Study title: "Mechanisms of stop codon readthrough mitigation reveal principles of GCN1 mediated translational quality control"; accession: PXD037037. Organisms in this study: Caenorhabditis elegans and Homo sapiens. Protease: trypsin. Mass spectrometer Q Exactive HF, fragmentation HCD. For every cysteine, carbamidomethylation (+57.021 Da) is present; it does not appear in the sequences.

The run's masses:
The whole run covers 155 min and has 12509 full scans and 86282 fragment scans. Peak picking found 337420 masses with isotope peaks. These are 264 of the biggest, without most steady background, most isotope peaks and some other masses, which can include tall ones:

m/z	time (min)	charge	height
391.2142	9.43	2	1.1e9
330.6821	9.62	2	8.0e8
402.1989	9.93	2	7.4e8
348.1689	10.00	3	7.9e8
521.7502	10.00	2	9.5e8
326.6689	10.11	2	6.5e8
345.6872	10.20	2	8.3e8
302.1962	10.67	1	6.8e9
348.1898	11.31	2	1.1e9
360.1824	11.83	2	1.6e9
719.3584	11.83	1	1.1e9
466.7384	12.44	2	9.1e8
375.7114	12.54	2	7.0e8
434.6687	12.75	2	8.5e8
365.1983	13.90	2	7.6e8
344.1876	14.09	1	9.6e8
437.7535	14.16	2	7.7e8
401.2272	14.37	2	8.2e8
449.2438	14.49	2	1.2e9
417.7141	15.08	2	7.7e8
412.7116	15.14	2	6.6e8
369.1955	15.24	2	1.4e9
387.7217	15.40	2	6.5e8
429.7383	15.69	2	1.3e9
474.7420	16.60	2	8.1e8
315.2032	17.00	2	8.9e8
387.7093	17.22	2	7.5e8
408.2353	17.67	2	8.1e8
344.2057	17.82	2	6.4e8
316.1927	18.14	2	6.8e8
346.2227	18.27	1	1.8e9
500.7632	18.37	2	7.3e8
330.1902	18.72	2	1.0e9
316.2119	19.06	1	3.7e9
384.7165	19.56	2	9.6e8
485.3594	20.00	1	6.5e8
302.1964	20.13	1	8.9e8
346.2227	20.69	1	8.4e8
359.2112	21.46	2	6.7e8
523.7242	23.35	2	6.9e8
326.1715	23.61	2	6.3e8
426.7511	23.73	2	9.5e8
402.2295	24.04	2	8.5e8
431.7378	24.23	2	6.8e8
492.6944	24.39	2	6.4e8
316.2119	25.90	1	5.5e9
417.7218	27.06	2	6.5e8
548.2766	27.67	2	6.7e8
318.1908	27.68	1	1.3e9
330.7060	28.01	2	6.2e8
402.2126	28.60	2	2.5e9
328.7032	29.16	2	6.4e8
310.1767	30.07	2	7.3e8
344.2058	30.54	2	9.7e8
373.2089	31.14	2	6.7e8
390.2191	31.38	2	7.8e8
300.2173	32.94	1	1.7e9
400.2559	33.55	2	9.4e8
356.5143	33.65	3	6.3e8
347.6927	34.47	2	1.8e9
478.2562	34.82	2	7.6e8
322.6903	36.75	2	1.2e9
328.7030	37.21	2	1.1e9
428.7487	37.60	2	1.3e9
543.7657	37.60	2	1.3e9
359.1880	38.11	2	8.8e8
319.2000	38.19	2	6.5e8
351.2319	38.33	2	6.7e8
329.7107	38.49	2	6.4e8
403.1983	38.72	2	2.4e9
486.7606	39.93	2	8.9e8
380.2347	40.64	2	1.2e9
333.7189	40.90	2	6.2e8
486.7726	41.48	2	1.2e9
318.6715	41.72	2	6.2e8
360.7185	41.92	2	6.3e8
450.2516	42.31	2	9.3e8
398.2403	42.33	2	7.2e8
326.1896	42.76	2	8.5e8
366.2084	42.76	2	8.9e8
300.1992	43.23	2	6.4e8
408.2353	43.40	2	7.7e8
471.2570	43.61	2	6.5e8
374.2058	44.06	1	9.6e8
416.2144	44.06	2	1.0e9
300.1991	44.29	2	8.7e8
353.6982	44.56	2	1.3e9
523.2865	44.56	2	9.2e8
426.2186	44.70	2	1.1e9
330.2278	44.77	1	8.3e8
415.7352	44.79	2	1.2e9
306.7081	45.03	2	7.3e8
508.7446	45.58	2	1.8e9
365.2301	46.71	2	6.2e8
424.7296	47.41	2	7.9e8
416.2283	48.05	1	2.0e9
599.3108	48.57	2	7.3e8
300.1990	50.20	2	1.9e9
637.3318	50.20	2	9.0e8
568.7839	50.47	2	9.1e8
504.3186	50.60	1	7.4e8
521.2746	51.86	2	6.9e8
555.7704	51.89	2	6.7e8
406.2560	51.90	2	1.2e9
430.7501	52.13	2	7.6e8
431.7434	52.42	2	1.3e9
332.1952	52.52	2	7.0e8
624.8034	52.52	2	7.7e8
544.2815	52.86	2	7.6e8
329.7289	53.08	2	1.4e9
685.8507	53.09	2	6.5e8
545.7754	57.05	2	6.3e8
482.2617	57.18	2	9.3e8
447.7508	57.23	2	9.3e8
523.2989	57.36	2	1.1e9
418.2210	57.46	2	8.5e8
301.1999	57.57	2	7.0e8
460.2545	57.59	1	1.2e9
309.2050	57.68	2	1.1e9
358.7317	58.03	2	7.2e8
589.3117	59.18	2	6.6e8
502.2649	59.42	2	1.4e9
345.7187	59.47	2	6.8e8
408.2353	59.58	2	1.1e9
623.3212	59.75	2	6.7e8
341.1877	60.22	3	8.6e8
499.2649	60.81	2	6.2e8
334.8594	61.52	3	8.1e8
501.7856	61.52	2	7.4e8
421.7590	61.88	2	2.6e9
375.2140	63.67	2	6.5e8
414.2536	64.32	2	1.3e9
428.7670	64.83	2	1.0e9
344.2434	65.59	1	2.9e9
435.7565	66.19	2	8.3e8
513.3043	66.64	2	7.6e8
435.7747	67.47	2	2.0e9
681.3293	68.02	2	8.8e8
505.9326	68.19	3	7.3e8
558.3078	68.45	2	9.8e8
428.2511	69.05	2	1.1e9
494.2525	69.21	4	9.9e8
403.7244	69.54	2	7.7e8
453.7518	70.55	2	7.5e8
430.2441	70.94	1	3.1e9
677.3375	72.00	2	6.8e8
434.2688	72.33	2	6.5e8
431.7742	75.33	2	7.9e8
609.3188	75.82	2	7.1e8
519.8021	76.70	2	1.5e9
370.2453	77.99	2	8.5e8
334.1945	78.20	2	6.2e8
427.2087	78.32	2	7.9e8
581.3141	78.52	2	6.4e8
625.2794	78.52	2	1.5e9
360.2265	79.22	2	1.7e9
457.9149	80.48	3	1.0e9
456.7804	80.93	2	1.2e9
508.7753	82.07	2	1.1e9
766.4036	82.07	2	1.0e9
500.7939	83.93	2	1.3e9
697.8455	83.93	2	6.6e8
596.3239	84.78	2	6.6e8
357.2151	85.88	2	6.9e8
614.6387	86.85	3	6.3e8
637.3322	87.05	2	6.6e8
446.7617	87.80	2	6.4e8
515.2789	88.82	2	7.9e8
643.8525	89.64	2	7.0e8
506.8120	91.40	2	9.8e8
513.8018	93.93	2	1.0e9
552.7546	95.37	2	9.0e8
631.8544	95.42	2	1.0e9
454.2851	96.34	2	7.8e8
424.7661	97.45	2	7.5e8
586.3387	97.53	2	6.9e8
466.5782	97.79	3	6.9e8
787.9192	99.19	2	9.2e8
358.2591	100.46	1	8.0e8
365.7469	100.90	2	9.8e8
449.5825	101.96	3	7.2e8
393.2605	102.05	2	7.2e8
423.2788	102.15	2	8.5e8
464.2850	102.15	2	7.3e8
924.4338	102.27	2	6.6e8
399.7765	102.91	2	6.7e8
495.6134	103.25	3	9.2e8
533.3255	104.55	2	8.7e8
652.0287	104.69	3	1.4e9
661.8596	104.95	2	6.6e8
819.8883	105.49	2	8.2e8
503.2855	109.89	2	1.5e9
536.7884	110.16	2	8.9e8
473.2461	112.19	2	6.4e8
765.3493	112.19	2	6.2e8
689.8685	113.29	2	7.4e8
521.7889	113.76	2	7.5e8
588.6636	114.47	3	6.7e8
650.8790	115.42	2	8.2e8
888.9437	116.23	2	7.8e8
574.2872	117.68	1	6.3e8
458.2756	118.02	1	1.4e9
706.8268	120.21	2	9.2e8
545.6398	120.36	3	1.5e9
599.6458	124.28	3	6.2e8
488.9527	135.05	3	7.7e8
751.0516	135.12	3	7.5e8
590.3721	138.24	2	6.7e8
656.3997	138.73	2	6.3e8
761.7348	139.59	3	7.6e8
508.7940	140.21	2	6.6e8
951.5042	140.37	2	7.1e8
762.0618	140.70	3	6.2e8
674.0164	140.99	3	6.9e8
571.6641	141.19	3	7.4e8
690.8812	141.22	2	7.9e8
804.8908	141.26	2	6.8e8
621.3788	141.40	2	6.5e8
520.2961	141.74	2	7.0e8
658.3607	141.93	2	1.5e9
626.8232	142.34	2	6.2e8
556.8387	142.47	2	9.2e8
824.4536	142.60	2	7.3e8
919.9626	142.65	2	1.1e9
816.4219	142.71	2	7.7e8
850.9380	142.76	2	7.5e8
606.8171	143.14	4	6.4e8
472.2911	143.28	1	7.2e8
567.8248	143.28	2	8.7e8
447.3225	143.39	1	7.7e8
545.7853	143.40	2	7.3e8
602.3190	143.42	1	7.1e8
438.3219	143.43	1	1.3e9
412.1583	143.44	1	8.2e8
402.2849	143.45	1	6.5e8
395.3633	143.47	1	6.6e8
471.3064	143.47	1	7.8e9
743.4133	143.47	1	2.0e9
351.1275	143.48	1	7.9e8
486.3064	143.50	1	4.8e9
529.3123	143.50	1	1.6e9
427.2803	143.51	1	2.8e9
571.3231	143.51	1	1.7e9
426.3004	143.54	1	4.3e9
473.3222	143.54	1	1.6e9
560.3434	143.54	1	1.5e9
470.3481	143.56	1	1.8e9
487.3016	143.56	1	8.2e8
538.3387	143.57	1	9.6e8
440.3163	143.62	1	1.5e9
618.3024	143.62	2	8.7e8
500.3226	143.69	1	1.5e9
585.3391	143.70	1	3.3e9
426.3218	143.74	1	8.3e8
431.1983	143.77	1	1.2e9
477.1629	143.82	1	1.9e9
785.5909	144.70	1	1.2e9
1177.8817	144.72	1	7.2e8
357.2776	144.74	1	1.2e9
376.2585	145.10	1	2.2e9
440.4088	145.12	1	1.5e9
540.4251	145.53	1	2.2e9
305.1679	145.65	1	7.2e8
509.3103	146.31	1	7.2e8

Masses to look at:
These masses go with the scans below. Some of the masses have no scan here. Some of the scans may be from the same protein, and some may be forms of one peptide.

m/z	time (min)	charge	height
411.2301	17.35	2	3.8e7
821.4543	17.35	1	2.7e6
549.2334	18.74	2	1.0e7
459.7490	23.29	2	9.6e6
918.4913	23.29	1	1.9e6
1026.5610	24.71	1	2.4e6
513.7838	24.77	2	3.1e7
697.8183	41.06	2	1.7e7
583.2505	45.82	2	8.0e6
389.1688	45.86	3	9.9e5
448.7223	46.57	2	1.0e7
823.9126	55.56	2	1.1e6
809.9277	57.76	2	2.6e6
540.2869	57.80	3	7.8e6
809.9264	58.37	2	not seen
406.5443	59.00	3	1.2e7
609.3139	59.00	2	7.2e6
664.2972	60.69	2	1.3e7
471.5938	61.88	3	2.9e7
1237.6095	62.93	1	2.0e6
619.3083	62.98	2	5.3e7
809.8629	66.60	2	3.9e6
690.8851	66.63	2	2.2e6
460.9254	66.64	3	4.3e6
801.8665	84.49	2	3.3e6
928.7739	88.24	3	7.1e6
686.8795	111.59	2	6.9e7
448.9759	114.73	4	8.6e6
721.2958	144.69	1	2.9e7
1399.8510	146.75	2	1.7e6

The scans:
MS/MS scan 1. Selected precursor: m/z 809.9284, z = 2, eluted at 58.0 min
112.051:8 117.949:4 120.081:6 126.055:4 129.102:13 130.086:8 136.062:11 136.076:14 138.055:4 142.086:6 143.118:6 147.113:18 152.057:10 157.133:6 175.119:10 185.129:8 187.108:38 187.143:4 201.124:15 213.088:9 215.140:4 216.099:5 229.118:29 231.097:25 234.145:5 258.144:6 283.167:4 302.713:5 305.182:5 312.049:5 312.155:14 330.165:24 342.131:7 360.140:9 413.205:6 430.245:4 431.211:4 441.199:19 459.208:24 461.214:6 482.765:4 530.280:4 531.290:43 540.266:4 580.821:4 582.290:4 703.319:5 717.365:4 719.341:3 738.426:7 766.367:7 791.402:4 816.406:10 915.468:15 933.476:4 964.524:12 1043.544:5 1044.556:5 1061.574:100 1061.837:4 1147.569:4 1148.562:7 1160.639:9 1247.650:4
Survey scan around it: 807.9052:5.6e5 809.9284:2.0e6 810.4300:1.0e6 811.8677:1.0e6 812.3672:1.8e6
Identified fragments: y9 1061.57; y9(2+) 531.29; b2 229.12; internal ET 231.10; b3 330.17; b4 459.21; b4-H2O 441.20; y1 147.11; a2 201.12; b3-H2O 312.16; y1-H2O 129.10; y8 964.52; internal ET-H2O 213.09; y10 1160.64; internal ETE 360.14; y1-NH3 130.09; internal ETE-H2O 342.13; y6 738.43; internal PPEH 461.21; internal PPEHQN 703.32; y9-NH3 1044.56; b5-H2O 540.27; y8(2+) 482.77; a4 431.21; y10(2+) 580.82
Best match: VETEVPPEHQNLVK
Reliability: high
Source protein: TLC domain-containing protein (CELE_K12H6.6, Q9N5G9)

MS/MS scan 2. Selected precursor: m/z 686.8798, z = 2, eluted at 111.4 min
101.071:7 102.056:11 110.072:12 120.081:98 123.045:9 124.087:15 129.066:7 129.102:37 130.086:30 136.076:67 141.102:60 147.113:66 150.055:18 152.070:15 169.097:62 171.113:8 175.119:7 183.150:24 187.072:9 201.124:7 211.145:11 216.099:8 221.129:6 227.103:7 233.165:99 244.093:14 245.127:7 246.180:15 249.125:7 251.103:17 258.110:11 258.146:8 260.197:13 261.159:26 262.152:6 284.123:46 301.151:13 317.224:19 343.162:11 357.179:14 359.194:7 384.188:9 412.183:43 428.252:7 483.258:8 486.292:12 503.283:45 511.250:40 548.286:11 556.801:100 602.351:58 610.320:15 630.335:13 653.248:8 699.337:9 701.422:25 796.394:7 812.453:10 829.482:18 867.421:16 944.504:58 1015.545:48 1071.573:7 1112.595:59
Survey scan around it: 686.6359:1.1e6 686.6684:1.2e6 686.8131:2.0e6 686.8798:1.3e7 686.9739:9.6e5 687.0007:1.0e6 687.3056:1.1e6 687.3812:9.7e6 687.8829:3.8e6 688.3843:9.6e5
Identified fragments: y11(2+) 556.80; a2 233.17; imm(F) 120.08; y1 147.11; internal PA 169.10; internal PA-CO 141.10; y11 1112.60; y9 944.50; y6 602.35; y10 1015.55; internal PAD 284.12; y5 503.28; internal PADQ 412.18; internal PADQV 511.25; y1-H2O 129.10; y1-NH3 130.09; b2 261.16; y7 701.42; y8 829.48; internal PADQVV 610.32; y2 246.18; internal VGEA 357.18; internal DQ 244.09; y12(2+) 630.34; internal GEA 258.11; imm(E) 102.06; y11-NH3(2+) 548.29; internal DQV 343.16; y8-NH3 812.45; internal AD 187.07; internal AV 171.11; internal DQ-CO 216.10; imm(Q) 101.07; internal FP 245.13; y4-H2O 428.25
Best match: IFPADQVVGEAVK
Reliability: high
Source protein: Probable enoyl-CoA hydratase, mitochondrial (ech-6, P34559)

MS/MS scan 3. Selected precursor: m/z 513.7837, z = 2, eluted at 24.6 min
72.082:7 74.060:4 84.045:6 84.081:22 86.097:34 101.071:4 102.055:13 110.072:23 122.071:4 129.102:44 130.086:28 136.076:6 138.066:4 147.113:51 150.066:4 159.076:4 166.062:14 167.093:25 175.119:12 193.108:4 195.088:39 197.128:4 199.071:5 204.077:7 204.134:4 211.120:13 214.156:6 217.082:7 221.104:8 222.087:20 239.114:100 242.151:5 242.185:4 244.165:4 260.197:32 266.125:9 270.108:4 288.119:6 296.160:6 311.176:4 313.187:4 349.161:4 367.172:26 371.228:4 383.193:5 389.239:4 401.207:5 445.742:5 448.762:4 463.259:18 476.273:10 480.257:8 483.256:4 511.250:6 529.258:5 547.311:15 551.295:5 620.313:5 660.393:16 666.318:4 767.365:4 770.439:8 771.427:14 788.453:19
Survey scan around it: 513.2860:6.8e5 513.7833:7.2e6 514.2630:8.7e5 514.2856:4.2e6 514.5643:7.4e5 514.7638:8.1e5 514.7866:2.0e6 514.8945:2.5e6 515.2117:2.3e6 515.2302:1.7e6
Identified fragments: b2 239.11; y1 147.11; y1-H2O 129.10; imm(L/I) 86.10; y2 260.20; y1-NH3 130.09; b3 367.17; imm(H) 110.07; imm(K-NH3) 84.08; y7 788.45; y8(2+) 463.26; y6 660.39; y5 547.31; y7-NH3 771.43; imm(E) 102.06; a2 211.12; y4 476.27; internal HQ 266.13; b2-H2O 221.10; b4 480.26; y7-H2O 770.44; internal SE 217.08; internal QI-CO 214.16; imm(E-H2O) 84.05; internal ASE 288.12; b5 551.30; internal SE-H2O 199.07; internal QI 242.15; b6-H2O 620.31; imm(Q) 101.07; a1 74.06; internal ASE-H2O 270.11; b7 767.37; internal AS 159.08; b3-H2O 349.16; internal QIA 313.19; y2-H2O 242.19; y3-H2O 371.23; y3 389.24
Best match: THQIASELK
Reliability: high
Source protein: DUF3810 domain-containing protein (C23H3.2, H2KYX4)

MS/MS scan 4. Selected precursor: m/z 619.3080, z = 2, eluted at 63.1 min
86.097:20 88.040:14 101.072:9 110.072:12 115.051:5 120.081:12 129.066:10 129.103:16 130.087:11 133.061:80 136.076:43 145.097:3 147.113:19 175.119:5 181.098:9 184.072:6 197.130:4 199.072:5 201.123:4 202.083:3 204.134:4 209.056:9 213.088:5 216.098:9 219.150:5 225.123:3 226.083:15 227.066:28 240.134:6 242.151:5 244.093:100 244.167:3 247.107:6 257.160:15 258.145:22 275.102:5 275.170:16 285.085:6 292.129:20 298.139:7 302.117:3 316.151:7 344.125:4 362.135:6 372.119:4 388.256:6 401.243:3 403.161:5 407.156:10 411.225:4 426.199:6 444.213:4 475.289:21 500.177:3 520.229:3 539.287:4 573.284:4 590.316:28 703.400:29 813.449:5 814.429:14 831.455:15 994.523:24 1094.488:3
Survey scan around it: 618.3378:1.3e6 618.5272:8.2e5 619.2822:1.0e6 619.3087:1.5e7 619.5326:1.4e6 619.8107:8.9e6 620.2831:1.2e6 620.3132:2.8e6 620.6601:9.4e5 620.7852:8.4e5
Identified fragments: b2 244.09; imm(Y) 136.08; y6 703.40; b2-NH3 227.07; y5 590.32; y8 994.52; y2-NH3 258.15; y4 475.29; internal QY 292.13; imm(L/I) 86.10; y1 147.11; y2 275.17; y1-H2O 129.10; y2-H2O 257.16; b2-H2O 226.08; y7 831.46; a1 88.04; y7-NH3 814.43; y1-NH3 130.09; b3 407.16; imm(Q) 101.07; a2 216.10; internal IDS-H2O 298.14; internal IDS 316.15; y3 388.26; internal QI 242.15; y7-H2O 813.45; internal QIDS 444.21; internal SI 201.12; y5-NH3 573.28
Best match: DQYQIDSIQK
Reliability: high
Source protein: DUF3810 domain-containing protein (C23H3.2, H2KYX4)

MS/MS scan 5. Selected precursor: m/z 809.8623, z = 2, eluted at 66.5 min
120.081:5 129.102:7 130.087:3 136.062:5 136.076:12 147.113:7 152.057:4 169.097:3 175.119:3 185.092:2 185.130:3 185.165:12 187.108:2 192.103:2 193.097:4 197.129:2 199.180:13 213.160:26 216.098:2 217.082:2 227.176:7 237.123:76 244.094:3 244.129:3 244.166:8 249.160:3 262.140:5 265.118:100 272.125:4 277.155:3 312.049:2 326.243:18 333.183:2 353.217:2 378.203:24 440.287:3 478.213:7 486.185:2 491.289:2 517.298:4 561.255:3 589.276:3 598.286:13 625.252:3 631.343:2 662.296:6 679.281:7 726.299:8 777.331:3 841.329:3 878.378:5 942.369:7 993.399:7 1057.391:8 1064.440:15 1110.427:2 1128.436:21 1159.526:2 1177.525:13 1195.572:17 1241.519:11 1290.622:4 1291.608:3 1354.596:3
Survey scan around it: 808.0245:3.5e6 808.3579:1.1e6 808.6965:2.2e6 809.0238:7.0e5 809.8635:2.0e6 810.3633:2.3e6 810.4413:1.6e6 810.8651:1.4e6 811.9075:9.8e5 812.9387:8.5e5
Identified fragments: b2 265.12; a2 237.12; b3 378.20; y10 1128.44; y10-CH4SO 1064.44; internal II-CO 199.18; y11-CH4SO 1177.53; imm(Y) 136.08; y11 1241.52; y9 1057.39; y6 726.30; y1 147.11; y8 942.37; y1-H2O 129.10; y4 478.21; internal II 227.18; y9-CH4SO 993.40; y6-CH4SO 662.30; y2 262.14; y8-CH4SO 878.38; y1-NH3 130.09; internal YI 277.16; internal YI-CO 249.16; y12 1354.60; y5-CH4SO 561.26; y5 625.25; internal IA 185.13; y7 841.33; y7-CH4SO 777.33; y2-H2O 244.13; internal DT 217.08; b4 491.29; y10-H2O 1110.43
Best match: TYIIADTDTM(ox)SEDK
Reliability: high
Source protein: UDP-N-acetylglucosamine transferase subunit ALG14 (algn-14, U4PE03)
Another precursor seems to contribute: LVLVPNSEHNPATTK [z=2] - b2 213.16; b3 326.24; y5 517.30; y6 631.34; y11 1195.57

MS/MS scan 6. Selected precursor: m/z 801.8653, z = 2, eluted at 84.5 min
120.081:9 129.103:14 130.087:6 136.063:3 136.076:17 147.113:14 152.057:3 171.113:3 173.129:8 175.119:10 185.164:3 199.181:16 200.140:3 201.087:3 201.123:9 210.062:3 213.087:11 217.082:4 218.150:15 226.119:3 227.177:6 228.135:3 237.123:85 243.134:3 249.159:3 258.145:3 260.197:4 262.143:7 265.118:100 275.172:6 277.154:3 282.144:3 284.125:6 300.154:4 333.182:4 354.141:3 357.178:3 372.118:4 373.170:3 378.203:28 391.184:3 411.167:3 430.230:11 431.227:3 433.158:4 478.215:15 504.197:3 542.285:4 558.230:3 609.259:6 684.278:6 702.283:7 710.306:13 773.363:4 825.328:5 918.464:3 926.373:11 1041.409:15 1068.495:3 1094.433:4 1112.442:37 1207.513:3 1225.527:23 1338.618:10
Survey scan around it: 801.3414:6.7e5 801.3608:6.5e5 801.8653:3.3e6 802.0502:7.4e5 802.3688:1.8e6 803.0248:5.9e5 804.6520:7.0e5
Against scan 5, the neutral mass is about 15.99 Da lighter. The peaks in common include that scan's b2, b3, y1, y2 and y4. Moved by the same mass: that scan's y5 to 609.26, y6 to 710.31, y7 to 825.33, y8 to 926.37, y9 to 1041.41.
Identified fragments: b2 265.12; a2 237.12; y10 1112.44; b3 378.20; y11 1225.53; imm(Y) 136.08; internal II-CO 199.18; y4 478.22; y9 1041.41; y1-H2O 129.10; y1 147.11; y6 710.31; y8 926.37; y12 1338.62; y2 262.14; internal II 227.18; y1-NH3 130.09; y5 609.26; y7 825.33; y10-H2O 1094.43; internal IAD 300.15; internal DT 217.08; internal DTDT 433.16; internal YI-CO 249.16; internal YI 277.15; y3-H2O 373.17; y11-H2O 1207.51; y3 391.18
Best match: TYIIADTDTMSEDK
Reliability: high
Source protein: UDP-N-acetylglucosamine transferase subunit ALG14 (algn-14, U4PE03)

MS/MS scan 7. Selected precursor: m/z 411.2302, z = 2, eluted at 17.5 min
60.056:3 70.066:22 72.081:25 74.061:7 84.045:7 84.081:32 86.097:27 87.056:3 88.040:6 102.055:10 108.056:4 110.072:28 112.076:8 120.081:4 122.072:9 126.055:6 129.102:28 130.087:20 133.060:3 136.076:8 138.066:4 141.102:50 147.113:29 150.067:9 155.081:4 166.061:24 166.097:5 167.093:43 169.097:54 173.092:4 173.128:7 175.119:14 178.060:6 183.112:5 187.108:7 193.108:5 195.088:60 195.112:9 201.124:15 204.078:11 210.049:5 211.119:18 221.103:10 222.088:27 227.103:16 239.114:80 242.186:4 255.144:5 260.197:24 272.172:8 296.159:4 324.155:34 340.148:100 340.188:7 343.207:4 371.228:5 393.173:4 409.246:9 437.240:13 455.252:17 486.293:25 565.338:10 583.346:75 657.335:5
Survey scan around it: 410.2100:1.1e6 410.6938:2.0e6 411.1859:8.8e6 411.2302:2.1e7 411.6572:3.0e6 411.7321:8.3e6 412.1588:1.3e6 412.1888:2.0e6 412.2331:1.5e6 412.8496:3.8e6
Identified fragments: b2 239.11; y5 583.35; internal PPE 324.16; imm(K-NH3) 84.08; y1 147.11; y1-H2O 129.10; imm(H) 110.07; imm(L/I) 86.10; y4 486.29; y2 260.20; imm(P) 70.07; y1-NH3 130.09; a2 211.12; internal PPEL 437.24; b2-H2O 221.10; imm(E) 102.06; y5-H2O 565.34; internal PEL 340.19; a1 74.06; imm(E-H2O) 84.05; b6-H2O 657.34; y3-H2O 371.23; y2-H2O 242.19
Best match: THPPELK
Reliability: high
Source protein: Probable small nuclear ribonucleoprotein G (snr-7, Q9N4G9)

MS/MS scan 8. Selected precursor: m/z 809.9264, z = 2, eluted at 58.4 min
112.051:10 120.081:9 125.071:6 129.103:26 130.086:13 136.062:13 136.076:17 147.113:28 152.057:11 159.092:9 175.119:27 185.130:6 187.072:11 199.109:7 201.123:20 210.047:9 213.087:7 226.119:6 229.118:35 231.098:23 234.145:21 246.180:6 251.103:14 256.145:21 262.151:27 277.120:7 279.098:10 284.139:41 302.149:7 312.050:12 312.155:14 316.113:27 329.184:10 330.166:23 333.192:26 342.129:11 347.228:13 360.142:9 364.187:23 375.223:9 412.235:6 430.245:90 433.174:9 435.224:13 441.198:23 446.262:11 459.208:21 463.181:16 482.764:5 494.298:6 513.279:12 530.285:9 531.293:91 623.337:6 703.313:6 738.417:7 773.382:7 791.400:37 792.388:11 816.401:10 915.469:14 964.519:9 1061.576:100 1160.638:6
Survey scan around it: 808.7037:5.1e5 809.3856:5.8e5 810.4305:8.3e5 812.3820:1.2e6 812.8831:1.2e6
The same precursor as scan 1 and at about the same time. Recurring here: that scan's b4, y1, y6, y8, y8(2+), y9, y9(2+) and y10.
Identified fragments: y9 1061.58; y9(2+) 531.29; b2 229.12; y1 147.11; y1-H2O 129.10; b4-H2O 441.20; b3 330.17; b4 459.21; a2 201.12; b3-H2O 312.16; y1-NH3 130.09; internal ETE-H2O 342.13; y8 964.52; internal ETE 360.14; y6 738.42; y10 1160.64; y2 246.18; internal PPEHQN 703.31; y8(2+) 482.76
Best match: VETEVPPEHQNLVK
Reliability: high
Source protein: TLC domain-containing protein (CELE_K12H6.6, Q9N5G9)

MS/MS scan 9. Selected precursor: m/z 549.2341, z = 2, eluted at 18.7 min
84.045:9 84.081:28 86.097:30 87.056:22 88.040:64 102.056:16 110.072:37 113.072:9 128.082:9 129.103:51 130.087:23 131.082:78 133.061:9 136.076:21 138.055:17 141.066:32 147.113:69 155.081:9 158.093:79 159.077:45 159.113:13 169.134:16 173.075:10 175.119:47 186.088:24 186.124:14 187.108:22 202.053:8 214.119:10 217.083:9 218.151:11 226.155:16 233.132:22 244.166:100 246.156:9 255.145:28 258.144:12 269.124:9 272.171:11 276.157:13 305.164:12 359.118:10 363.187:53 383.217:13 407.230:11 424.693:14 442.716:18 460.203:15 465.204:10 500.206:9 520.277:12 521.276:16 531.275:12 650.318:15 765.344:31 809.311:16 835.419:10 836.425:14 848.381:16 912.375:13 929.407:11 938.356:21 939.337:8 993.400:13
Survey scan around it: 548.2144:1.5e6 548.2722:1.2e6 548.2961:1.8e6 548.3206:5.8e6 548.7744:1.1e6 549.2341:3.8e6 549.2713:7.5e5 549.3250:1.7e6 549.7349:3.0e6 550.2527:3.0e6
Identified fragments: y2 244.17; a2 158.09; y1 147.11; imm(D) 88.04; y1-H2O 129.10; y6 765.34; imm(K-NH3) 84.08; b2 186.09; y1-NH3 130.09; a1 87.06; imm(Y) 136.08; y4 521.28; y2-H2O 226.16; y7-CH4SO 848.38; imm(E) 102.06; y5 650.32; y7 912.38; y3 407.23; internal DEN 359.12; imm(E-H2O) 84.05; b3-CH4SO 269.12
Best match: NAM(ox)DENYPK
Reliability: high
Source protein: DUF3810 domain-containing protein (C23H3.2, H2KYX4)

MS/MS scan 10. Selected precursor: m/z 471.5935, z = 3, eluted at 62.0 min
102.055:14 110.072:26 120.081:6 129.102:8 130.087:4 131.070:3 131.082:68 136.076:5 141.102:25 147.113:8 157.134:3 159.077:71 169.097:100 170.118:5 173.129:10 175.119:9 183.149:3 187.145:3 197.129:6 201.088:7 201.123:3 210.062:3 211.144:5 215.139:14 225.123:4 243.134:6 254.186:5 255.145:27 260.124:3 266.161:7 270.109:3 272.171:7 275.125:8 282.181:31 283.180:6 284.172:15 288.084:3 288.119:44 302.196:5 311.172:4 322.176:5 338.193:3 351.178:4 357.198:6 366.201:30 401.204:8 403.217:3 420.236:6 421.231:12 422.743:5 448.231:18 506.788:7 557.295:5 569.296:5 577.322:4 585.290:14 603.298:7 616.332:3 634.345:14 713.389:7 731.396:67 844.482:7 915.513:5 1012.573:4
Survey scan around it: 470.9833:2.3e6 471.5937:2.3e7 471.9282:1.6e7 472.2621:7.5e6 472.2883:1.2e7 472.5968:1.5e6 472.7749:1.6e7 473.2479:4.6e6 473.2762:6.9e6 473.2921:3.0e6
Identified fragments: internal PA 169.10; b2 159.08; a2 131.08; y7 731.40; b3 288.12; internal LPA 282.18; y7(2+) 366.20; imm(H) 110.07; internal PA-CO 141.10; internal PGGVH 448.23; y2 284.17; internal EL-CO 215.14; internal PGGVHH 585.29; y6 634.35; imm(E) 102.06; y3 421.23; y1-H2O 129.10; y1 147.11; internal HH 275.13; b4 401.20; y2-H2O 266.16; internal AE 201.09; y10(2+) 506.79; y8 844.48; internal EL 243.13; y9 915.51; y8(2+) 422.74; internal LP 211.14; b6 569.30; internal PGGV 311.17; y10 1012.57; y5 577.32; y1-NH3 130.09; internal EL-H2O 225.12; internal GGVH 351.18; internal LP-CO 183.15; b3-H2O 270.11; a3 260.12
Best match: SAELPALPGGVHHK
Reliability: high
Source protein: NADH dehydrogenase [ubiquinone] 1 alpha subcomplex subunit 7 (ndua-7, O02267)

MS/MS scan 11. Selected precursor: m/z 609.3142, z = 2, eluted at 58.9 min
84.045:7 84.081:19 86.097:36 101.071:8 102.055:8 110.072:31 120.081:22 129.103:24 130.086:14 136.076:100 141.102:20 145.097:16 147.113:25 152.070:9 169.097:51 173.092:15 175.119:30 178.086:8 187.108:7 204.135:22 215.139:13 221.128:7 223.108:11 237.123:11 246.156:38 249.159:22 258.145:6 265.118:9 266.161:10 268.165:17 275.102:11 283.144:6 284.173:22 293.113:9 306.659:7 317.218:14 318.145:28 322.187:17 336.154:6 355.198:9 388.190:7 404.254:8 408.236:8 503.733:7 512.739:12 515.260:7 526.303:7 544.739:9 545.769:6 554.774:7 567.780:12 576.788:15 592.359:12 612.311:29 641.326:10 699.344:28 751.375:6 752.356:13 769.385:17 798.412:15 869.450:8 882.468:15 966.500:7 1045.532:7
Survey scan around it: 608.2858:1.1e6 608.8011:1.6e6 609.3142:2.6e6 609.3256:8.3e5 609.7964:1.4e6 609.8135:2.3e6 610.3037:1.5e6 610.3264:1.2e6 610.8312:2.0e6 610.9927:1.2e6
Identified fragments: imm(Y) 136.08; imm(L/I) 86.10; imm(H) 110.07; b3-H2O 318.15; y1 147.11; y1-H2O 129.10; y2 284.17; imm(K-NH3) 84.08; y6 769.39; a2 145.10; y7 882.47; b2 173.09; y1-NH3 130.09; y6-NH3 752.36; y5 641.33; y2-H2O 266.16; imm(Q) 101.07; imm(E) 102.06; imm(E-H2O) 84.05; y8 1045.53; y4 526.30; y6-H2O 751.38; b3 336.15
Best match: ATYIQDLEHK
Reliability: high
Source protein: UDP-N-acetylglucosamine transferase subunit ALG14 (algn-14, U4PE03)

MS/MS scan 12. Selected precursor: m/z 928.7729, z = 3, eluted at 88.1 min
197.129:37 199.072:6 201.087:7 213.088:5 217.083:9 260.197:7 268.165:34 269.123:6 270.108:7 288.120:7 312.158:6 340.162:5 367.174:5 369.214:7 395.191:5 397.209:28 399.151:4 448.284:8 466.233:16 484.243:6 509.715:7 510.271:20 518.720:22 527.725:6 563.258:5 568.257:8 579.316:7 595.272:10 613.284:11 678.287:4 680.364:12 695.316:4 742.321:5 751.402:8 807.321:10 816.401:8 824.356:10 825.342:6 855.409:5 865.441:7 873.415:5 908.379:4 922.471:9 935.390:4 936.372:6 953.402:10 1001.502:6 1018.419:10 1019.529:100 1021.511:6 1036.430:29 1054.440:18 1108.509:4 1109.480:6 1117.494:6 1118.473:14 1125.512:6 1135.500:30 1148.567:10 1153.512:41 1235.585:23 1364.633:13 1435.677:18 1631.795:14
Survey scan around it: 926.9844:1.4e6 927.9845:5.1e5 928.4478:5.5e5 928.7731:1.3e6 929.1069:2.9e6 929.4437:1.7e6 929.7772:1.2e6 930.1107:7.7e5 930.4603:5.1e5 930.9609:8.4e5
Identified fragments: y10 1019.53; b10 1153.51; internal VP 197.13; internal PVA 268.17; b10-H2O 1135.50; b9-H2O 1036.43; internal PVAE 397.21; y12 1235.59; b9-H2O(2+) 518.72; y10(2+) 510.27; y14 1435.68; b9 1054.44; b4 466.23; y16 1631.80; y13 1364.63; y6 680.36; internal PVAESE 613.28; y11 1148.57; b7-NH3 807.32; b8 953.40; b7 824.36; internal ES 217.08; y9 922.47; y4 448.28; y7 751.40; y16(2+) 816.40; b10-H2O(2+) 568.26; y5 579.32; internal AES-H2O 270.11; internal AE 201.09; y8 865.44; y2 260.20; internal AES 288.12; b8-NH3 936.37; a10 1125.51; y10-H2O 1001.50; internal ES-H2O 199.07; internal PGN 269.12; b9(2+) 527.73; internal PVAES 484.24; b5-H2O 563.26; internal PGNA 340.16; b2-NH3 213.09; b3 367.17; b6 695.32; b8-H2O 935.39; b6-NH3 678.29
Best match: QTHVDNEETVPVAESEPGNATMSTLK
Reliability: high
Source protein: TLC domain-containing protein (CELE_K12H6.6, Q9N5G9)

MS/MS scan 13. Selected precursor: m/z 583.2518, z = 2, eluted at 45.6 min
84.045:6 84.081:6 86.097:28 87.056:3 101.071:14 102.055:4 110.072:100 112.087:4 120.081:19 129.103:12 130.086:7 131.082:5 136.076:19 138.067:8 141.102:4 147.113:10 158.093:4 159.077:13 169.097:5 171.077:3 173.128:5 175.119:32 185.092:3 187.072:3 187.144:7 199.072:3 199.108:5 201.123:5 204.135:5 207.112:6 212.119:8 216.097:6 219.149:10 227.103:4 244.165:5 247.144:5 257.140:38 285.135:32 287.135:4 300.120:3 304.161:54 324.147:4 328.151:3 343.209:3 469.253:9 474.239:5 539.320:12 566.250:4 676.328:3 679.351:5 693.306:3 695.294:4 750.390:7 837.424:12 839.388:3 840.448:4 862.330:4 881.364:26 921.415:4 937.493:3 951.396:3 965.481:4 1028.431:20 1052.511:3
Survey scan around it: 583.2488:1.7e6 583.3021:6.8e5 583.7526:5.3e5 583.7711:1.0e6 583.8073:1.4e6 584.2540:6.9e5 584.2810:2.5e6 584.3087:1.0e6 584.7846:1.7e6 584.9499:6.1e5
Identified fragments: imm(H) 110.07; y2 304.16; a2 257.14; b2 285.14; y1 175.12; y7 881.36; y8 1028.43; imm(F) 120.08; internal GE-CO 159.08; imm(E-H2O) 84.05; imm(E) 102.06; imm(R-NH3) 112.09; y5 695.29; y2-NH3 287.14; b7 862.33; y4 566.25; b3-H2O 324.15; y1-NH3 158.09; internal GE 187.07
Best match: HFGEEFDER
Reliability: high
Source protein: UDP-N-acetylglucosamine transferase subunit ALG14 (algn-14, U4PE03)

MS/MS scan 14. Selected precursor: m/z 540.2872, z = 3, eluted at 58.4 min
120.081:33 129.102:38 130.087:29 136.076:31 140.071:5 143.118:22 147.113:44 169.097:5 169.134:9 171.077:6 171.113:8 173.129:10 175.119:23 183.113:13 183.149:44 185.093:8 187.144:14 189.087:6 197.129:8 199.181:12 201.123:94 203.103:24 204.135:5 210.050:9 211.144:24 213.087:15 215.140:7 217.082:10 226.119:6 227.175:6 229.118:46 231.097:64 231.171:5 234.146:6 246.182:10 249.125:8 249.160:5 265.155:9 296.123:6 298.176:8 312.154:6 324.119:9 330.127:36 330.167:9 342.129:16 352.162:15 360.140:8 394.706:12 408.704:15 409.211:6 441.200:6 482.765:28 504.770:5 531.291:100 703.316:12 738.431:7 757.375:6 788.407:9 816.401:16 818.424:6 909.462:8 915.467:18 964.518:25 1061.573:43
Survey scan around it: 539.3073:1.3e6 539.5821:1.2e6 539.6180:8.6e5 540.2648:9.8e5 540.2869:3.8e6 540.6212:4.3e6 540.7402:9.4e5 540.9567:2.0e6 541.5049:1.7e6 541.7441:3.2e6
The same neutral mass as scan 8, at another charge and at about the same time. Recurring here: that scan's b3, y1, y2, y6, y8, y8(2+), y9 and y9(2+).
Identified fragments: y9(2+) 531.29; a2 201.12; b2 229.12; y1 147.11; y9 1061.57; y1-H2O 129.10; y1-NH3 130.09; y8(2+) 482.77; y8 964.52; internal ETE-H2O 342.13; internal PPEHQN 703.32; y2 246.18; b3 330.17; internal ETE 360.14; y6 738.43; b4-H2O 441.20; b3-H2O 312.15
Best match: VETEVPPEHQNLVK
Reliability: high
Source protein: TLC domain-containing protein (CELE_K12H6.6, Q9N5G9)

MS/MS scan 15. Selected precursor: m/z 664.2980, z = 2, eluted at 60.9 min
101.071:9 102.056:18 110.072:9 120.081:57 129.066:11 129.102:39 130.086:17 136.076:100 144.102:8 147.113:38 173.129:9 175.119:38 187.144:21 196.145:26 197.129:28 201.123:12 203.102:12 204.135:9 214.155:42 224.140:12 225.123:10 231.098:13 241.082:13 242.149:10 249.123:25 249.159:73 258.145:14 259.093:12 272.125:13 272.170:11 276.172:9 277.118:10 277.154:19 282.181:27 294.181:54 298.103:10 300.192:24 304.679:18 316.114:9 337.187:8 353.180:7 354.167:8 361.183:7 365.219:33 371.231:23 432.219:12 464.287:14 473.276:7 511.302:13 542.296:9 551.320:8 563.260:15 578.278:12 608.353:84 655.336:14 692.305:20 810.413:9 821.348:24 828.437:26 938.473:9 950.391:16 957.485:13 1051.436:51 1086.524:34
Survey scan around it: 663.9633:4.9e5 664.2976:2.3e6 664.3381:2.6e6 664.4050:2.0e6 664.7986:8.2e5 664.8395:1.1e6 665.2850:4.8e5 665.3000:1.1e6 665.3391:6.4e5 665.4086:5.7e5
Identified fragments: imm(Y) 136.08; a2 249.16; y9 1051.44; y1 175.12; y7 821.35; y6 692.31; b2 277.15; imm(E) 102.06; y8 950.39; y5 563.26; y4 432.22; y3 361.18
Best match: YLTEEEMAADR
Reliability: high
Source protein: Emerin homolog 1 (emr-1, O01971)
Another precursor seems to contribute: QIEEGYPPAAPR [z=2] - b2 242.15; y2 272.17; y5 511.30; y6 608.35; y8 828.44; y9 957.49; y10 1086.52

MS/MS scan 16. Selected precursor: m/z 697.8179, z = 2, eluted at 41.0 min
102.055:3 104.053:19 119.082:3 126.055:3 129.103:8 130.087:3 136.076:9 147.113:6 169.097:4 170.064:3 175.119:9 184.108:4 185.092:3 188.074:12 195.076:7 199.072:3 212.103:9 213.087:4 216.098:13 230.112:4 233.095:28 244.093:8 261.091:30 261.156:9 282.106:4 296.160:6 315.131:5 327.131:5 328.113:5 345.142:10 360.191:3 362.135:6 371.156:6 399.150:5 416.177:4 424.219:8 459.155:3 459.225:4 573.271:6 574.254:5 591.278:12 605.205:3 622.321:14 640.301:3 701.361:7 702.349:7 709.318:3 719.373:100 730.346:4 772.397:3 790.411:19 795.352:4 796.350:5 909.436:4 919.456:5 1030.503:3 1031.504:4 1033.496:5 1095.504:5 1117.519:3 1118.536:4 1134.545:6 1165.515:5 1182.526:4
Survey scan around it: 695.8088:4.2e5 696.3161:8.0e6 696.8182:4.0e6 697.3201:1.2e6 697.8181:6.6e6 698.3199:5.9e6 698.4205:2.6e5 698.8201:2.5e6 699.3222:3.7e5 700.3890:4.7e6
Identified fragments: y6 719.37; b2 261.09; a2 233.10; imm(M) 104.05; y7 790.41; y5 622.32; internal TN 216.10; internal ETN 345.14; y2 261.16; imm(Y) 136.08; y1-H2O 129.10; internal NE 244.09; y3 424.22; y6-NH3 702.35; y6-H2O 701.36; internal PPTYN 573.27; y10 1134.55; internal PPT 296.16; b3 362.14; y1 147.11; internal NEA 315.13; internal ETN-H2O 327.13; y9 1033.50; y8 919.46; internal PPTY 459.23; internal TNEA 416.18; internal AP 169.10; imm(E) 102.06; y6(2+) 360.19; y1-NH3 130.09; b4-NH3 459.16; y10-NH3 1117.52; y7-H2O 772.40
Best match: METNEAPPTYNK
Reliability: high
Source protein: V-type proton ATPase 116 kDa subunit a 1 (unc-32, P30628)

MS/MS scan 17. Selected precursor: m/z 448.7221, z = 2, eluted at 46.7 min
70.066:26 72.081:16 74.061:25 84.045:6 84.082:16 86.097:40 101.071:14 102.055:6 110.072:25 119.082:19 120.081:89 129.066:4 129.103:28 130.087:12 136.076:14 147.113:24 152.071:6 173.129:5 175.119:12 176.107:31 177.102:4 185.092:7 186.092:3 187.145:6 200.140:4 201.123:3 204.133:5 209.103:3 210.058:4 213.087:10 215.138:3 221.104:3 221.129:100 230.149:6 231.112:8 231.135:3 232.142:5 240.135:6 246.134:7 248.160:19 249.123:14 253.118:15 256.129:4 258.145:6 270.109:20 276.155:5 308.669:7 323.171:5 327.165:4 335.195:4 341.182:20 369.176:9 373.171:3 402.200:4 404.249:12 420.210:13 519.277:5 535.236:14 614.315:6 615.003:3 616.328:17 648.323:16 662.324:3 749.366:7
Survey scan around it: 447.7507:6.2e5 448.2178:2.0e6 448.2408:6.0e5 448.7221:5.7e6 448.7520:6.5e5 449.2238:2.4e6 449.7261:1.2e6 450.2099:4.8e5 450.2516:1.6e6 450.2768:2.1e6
Identified fragments: a2 221.13; imm(F) 120.08; imm(L/I) 86.10; y1-H2O 129.10; imm(T) 74.06; y1 147.11; imm(K-NH3) 84.08; y6 648.32; y5 535.24; b2 249.12; y4 420.21; y1-NH3 130.09; b2-H2O 231.11; y7 749.37; imm(E-H2O) 84.05; y2-H2O 258.15; internal TL-CO 187.15; imm(E) 102.06; y2 276.16; y4-H2O 402.20; internal LDGS 373.17; internal TL 215.14
Best match: FTLDGSEK
Reliability: high
Source protein: UDP-N-acetylglucosamine transferase subunit ALG14 (algn-14, U4PE03)

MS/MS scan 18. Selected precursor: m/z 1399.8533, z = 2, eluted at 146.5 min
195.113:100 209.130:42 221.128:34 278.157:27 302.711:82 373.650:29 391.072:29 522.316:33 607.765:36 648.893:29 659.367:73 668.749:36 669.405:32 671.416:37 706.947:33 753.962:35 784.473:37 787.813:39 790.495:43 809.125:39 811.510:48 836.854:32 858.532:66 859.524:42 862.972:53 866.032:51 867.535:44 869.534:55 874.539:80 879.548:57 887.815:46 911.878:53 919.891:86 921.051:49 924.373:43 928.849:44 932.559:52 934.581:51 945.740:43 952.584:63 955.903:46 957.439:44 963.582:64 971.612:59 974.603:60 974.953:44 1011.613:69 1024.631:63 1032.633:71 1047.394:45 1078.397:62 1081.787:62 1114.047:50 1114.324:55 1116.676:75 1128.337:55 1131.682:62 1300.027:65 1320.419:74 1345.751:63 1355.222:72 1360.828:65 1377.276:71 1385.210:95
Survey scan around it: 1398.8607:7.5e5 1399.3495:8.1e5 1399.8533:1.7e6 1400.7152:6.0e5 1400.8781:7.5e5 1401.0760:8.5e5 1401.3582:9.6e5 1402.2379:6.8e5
Identified fragments: y8 858.53
Best match: RLLLHLLIVMGPNSNIRTVASVLLR
Reliability: low
Source protein: Protein furry homolog-like (FRYL, O94915, Homo sapiens), if the peptide is right

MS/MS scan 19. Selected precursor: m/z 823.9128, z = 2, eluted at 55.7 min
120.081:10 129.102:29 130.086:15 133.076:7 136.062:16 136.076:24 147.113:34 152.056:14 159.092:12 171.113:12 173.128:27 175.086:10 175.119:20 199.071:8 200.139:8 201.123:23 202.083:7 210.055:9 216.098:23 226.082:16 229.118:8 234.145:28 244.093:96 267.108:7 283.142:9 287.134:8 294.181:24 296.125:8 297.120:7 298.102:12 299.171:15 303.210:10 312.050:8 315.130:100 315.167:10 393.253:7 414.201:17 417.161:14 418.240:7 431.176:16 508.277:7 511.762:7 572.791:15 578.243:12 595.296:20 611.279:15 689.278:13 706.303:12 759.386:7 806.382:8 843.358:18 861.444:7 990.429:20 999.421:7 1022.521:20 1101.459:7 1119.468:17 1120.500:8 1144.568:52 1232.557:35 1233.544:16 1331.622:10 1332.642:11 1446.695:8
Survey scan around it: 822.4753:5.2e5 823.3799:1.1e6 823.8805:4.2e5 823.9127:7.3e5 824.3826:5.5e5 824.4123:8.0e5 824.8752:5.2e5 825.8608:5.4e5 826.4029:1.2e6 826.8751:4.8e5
Identified fragments: y9 1144.57; y1 147.11; y1-H2O 129.10; a2 173.13; b2 201.12; y1-NH3 130.09; y9(2+) 572.79; imm(W) 159.09; y11 1332.64; y2 303.21; b3 315.17; y12 1446.70; y7 861.44; y3 418.24
Best match: TVNSTPWTVQDDRK
Reliability: high
Source protein: FH2 domain-containing protein (CELE_Y55F3AM.13, Q9N362)

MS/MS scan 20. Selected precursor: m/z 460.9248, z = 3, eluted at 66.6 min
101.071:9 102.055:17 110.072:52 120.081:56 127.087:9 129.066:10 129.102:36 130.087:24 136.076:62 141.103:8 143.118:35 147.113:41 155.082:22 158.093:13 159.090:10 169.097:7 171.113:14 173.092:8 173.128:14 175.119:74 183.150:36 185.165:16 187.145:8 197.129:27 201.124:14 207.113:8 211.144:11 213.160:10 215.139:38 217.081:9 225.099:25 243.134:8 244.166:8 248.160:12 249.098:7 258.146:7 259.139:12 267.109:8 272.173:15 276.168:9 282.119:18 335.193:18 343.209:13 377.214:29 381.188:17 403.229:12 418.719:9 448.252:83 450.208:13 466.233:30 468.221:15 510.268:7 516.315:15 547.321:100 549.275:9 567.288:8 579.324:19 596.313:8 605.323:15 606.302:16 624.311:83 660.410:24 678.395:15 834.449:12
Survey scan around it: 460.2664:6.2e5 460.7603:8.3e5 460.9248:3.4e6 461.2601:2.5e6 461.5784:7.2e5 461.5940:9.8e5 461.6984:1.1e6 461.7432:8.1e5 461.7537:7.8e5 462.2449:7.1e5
Identified fragments: y5 547.32; y4 448.25; b7 624.31; y1 175.12; imm(H) 110.07; internal PI-CO 183.15; internal VA-CO 143.12; y3 377.21; b2 225.10; y6 660.41; internal GP 155.08; b3 282.12; b4 381.19; internal IV-CO 185.17; b7-H2O 606.30; b5 468.22; internal VA 171.11; y1-NH3 158.09; b5-H2O 450.21; y2-NH3 259.14; b9 834.45; internal PI 211.14; internal IV 213.16; internal GP-CO 127.09; y2 276.17; b6-H2O 549.28; a7 596.31; internal AT 173.09; b6 567.29
Best match: SHGVSVGPIVATTR
Reliability: high
Source protein: Emerin homolog 1 (emr-1, O01971)

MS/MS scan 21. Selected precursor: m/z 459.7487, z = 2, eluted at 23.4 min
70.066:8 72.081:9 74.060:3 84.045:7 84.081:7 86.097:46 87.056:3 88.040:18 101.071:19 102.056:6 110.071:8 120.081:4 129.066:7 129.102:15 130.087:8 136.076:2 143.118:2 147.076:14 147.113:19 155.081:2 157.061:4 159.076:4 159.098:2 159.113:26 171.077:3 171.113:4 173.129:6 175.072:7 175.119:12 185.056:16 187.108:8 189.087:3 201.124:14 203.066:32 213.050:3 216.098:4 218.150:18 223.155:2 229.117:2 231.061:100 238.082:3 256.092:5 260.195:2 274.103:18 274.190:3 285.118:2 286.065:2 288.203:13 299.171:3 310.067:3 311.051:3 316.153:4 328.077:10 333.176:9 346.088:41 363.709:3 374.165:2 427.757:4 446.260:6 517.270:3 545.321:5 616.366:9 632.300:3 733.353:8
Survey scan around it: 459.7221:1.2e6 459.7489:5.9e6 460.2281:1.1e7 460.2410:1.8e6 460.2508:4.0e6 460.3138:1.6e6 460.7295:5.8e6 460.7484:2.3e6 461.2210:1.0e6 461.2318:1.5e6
Identified fragments: imm(L/I) 86.10; y1 147.11; imm(Q) 101.07; y2 218.15; imm(D) 88.04; y1-H2O 129.10; a2 147.08; y2-NH3 201.12; y6 616.37; y3 333.18; imm(V) 72.08; y1-NH3 130.09; imm(K-NH3) 84.08; imm(Q-NH3) 84.05; b2 175.07; y4 446.26; y5 545.32; y3-NH3 316.15; b2-H2O 157.06; y7-H2O(2+) 363.71; internal QAV 299.17; b3-H2O 285.12; b4 374.17
Best match: SSQAVIDAK
Reliability: high
Source protein: DUF3810 domain-containing protein (C23H3.2, H2KYX4)

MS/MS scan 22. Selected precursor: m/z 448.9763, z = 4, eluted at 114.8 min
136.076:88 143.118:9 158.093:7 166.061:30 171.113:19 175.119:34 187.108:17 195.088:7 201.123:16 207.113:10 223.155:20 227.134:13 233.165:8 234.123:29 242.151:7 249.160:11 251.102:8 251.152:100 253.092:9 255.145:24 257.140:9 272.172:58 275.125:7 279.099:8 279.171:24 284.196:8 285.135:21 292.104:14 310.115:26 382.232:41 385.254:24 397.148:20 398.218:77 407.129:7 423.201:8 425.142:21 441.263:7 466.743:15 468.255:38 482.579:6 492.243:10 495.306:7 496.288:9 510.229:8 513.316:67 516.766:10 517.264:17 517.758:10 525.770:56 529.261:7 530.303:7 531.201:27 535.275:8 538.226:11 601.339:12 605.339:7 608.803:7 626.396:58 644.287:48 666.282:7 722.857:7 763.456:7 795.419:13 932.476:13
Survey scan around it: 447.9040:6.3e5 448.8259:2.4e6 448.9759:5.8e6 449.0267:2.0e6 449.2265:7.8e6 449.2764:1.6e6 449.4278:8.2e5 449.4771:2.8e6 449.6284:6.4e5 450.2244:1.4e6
Identified fragments: b2 251.15; b3 398.22; y4 513.32; y2 272.17; y5 626.40; y9(2+) 525.77; b5 644.29; y6(2+) 382.23; y8(2+) 468.26; y1 175.12; internal HFMD 531.20; internal GDH 310.12; y2-NH3 255.15; y3 385.25; internal HF 285.14; internal DGDH 425.14; a2 223.16; y9-NH3(2+) 517.26; y9-H2O(2+) 516.77; internal HF-CO 257.14; y4-NH3 496.29; internal DH 253.09; internal GDHL 423.20; y4-H2O 495.31; internal LQ 242.15; y1-NH3 158.09; y6 763.46; b4 529.26
Best match: IHFMDVDGDHLQIPR
Reliability: high
Source protein: Palmitoyl-protein thioesterase 1 (ppt-1, Q20390)

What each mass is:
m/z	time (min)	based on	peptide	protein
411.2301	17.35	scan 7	THPPELK	snr-7
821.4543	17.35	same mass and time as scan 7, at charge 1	THPPELK	snr-7
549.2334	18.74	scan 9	NAM(ox)DENYPK	C23H3.2
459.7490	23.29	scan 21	SSQAVIDAK	C23H3.2
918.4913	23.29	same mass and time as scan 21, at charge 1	SSQAVIDAK	C23H3.2
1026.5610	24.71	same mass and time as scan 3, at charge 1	THQIASELK	C23H3.2
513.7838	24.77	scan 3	THQIASELK	C23H3.2
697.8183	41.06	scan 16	METNEAPPTYNK	unc-32
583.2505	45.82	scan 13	HFGEEFDER	algn-14
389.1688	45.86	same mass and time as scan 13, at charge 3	HFGEEFDER	algn-14
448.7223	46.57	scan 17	FTLDGSEK	algn-14
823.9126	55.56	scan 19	TVNSTPWTVQDDRK	FH2 domain-containing protein (Q9N362)
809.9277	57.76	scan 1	VETEVPPEHQNLVK	TLC domain-containing protein (Q9N5G9)
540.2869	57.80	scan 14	VETEVPPEHQNLVK	TLC domain-containing protein (Q9N5G9)
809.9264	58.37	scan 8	VETEVPPEHQNLVK	TLC domain-containing protein (Q9N5G9)
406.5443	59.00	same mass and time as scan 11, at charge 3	ATYIQDLEHK	algn-14
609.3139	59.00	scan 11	ATYIQDLEHK	algn-14
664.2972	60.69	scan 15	YLTEEEMAADR	emr-1
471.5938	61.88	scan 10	SAELPALPGGVHHK	ndua-7
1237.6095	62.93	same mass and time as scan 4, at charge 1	DQYQIDSIQK	C23H3.2
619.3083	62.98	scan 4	DQYQIDSIQK	C23H3.2
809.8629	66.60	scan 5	TYIIADTDTM(ox)SEDK	algn-14
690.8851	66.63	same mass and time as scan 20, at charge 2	SHGVSVGPIVATTR	emr-1
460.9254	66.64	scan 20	SHGVSVGPIVATTR	emr-1
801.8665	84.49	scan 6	TYIIADTDTMSEDK	algn-14
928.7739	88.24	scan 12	QTHVDNEETVPVAESEPGNATMSTLK	TLC domain-containing protein (Q9N5G9)
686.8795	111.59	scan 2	IFPADQVVGEAVK	ech-6
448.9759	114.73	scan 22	IHFMDVDGDHLQIPR	ppt-1
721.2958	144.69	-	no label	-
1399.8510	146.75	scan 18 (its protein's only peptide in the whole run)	RLLLHLLIVMGPNSNIRTVASVLLR (uncertain)	FRYL, if the peptide is right (rests on one peptide)

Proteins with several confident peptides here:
- Scans 1, 8, 12 and 14: 2 peptides of TLC domain-containing protein (CELE_K12H6.6, Q9N5G9). These scans cover residues 51-76 and 282-295 of its 309 residues.
- Scans 3, 4, 9 and 21: 4 peptides of DUF3810 domain-containing protein (C23H3.2, H2KYX4). These scans cover residues 16-24, 111-128 and 240-249 of its 349 residues.
- Scans 5, 6, 11, 13 and 17: 4 peptides of UDP-N-acetylglucosamine transferase subunit ALG14 (algn-14, U4PE03). These scans cover residues 64-86 and 224-241 of its 244 residues.
- Scans 15 and 20: 2 peptides of Emerin homolog 1 (emr-1, O01971). These scans cover residues 17-30 and 103-113 of its 166 residues.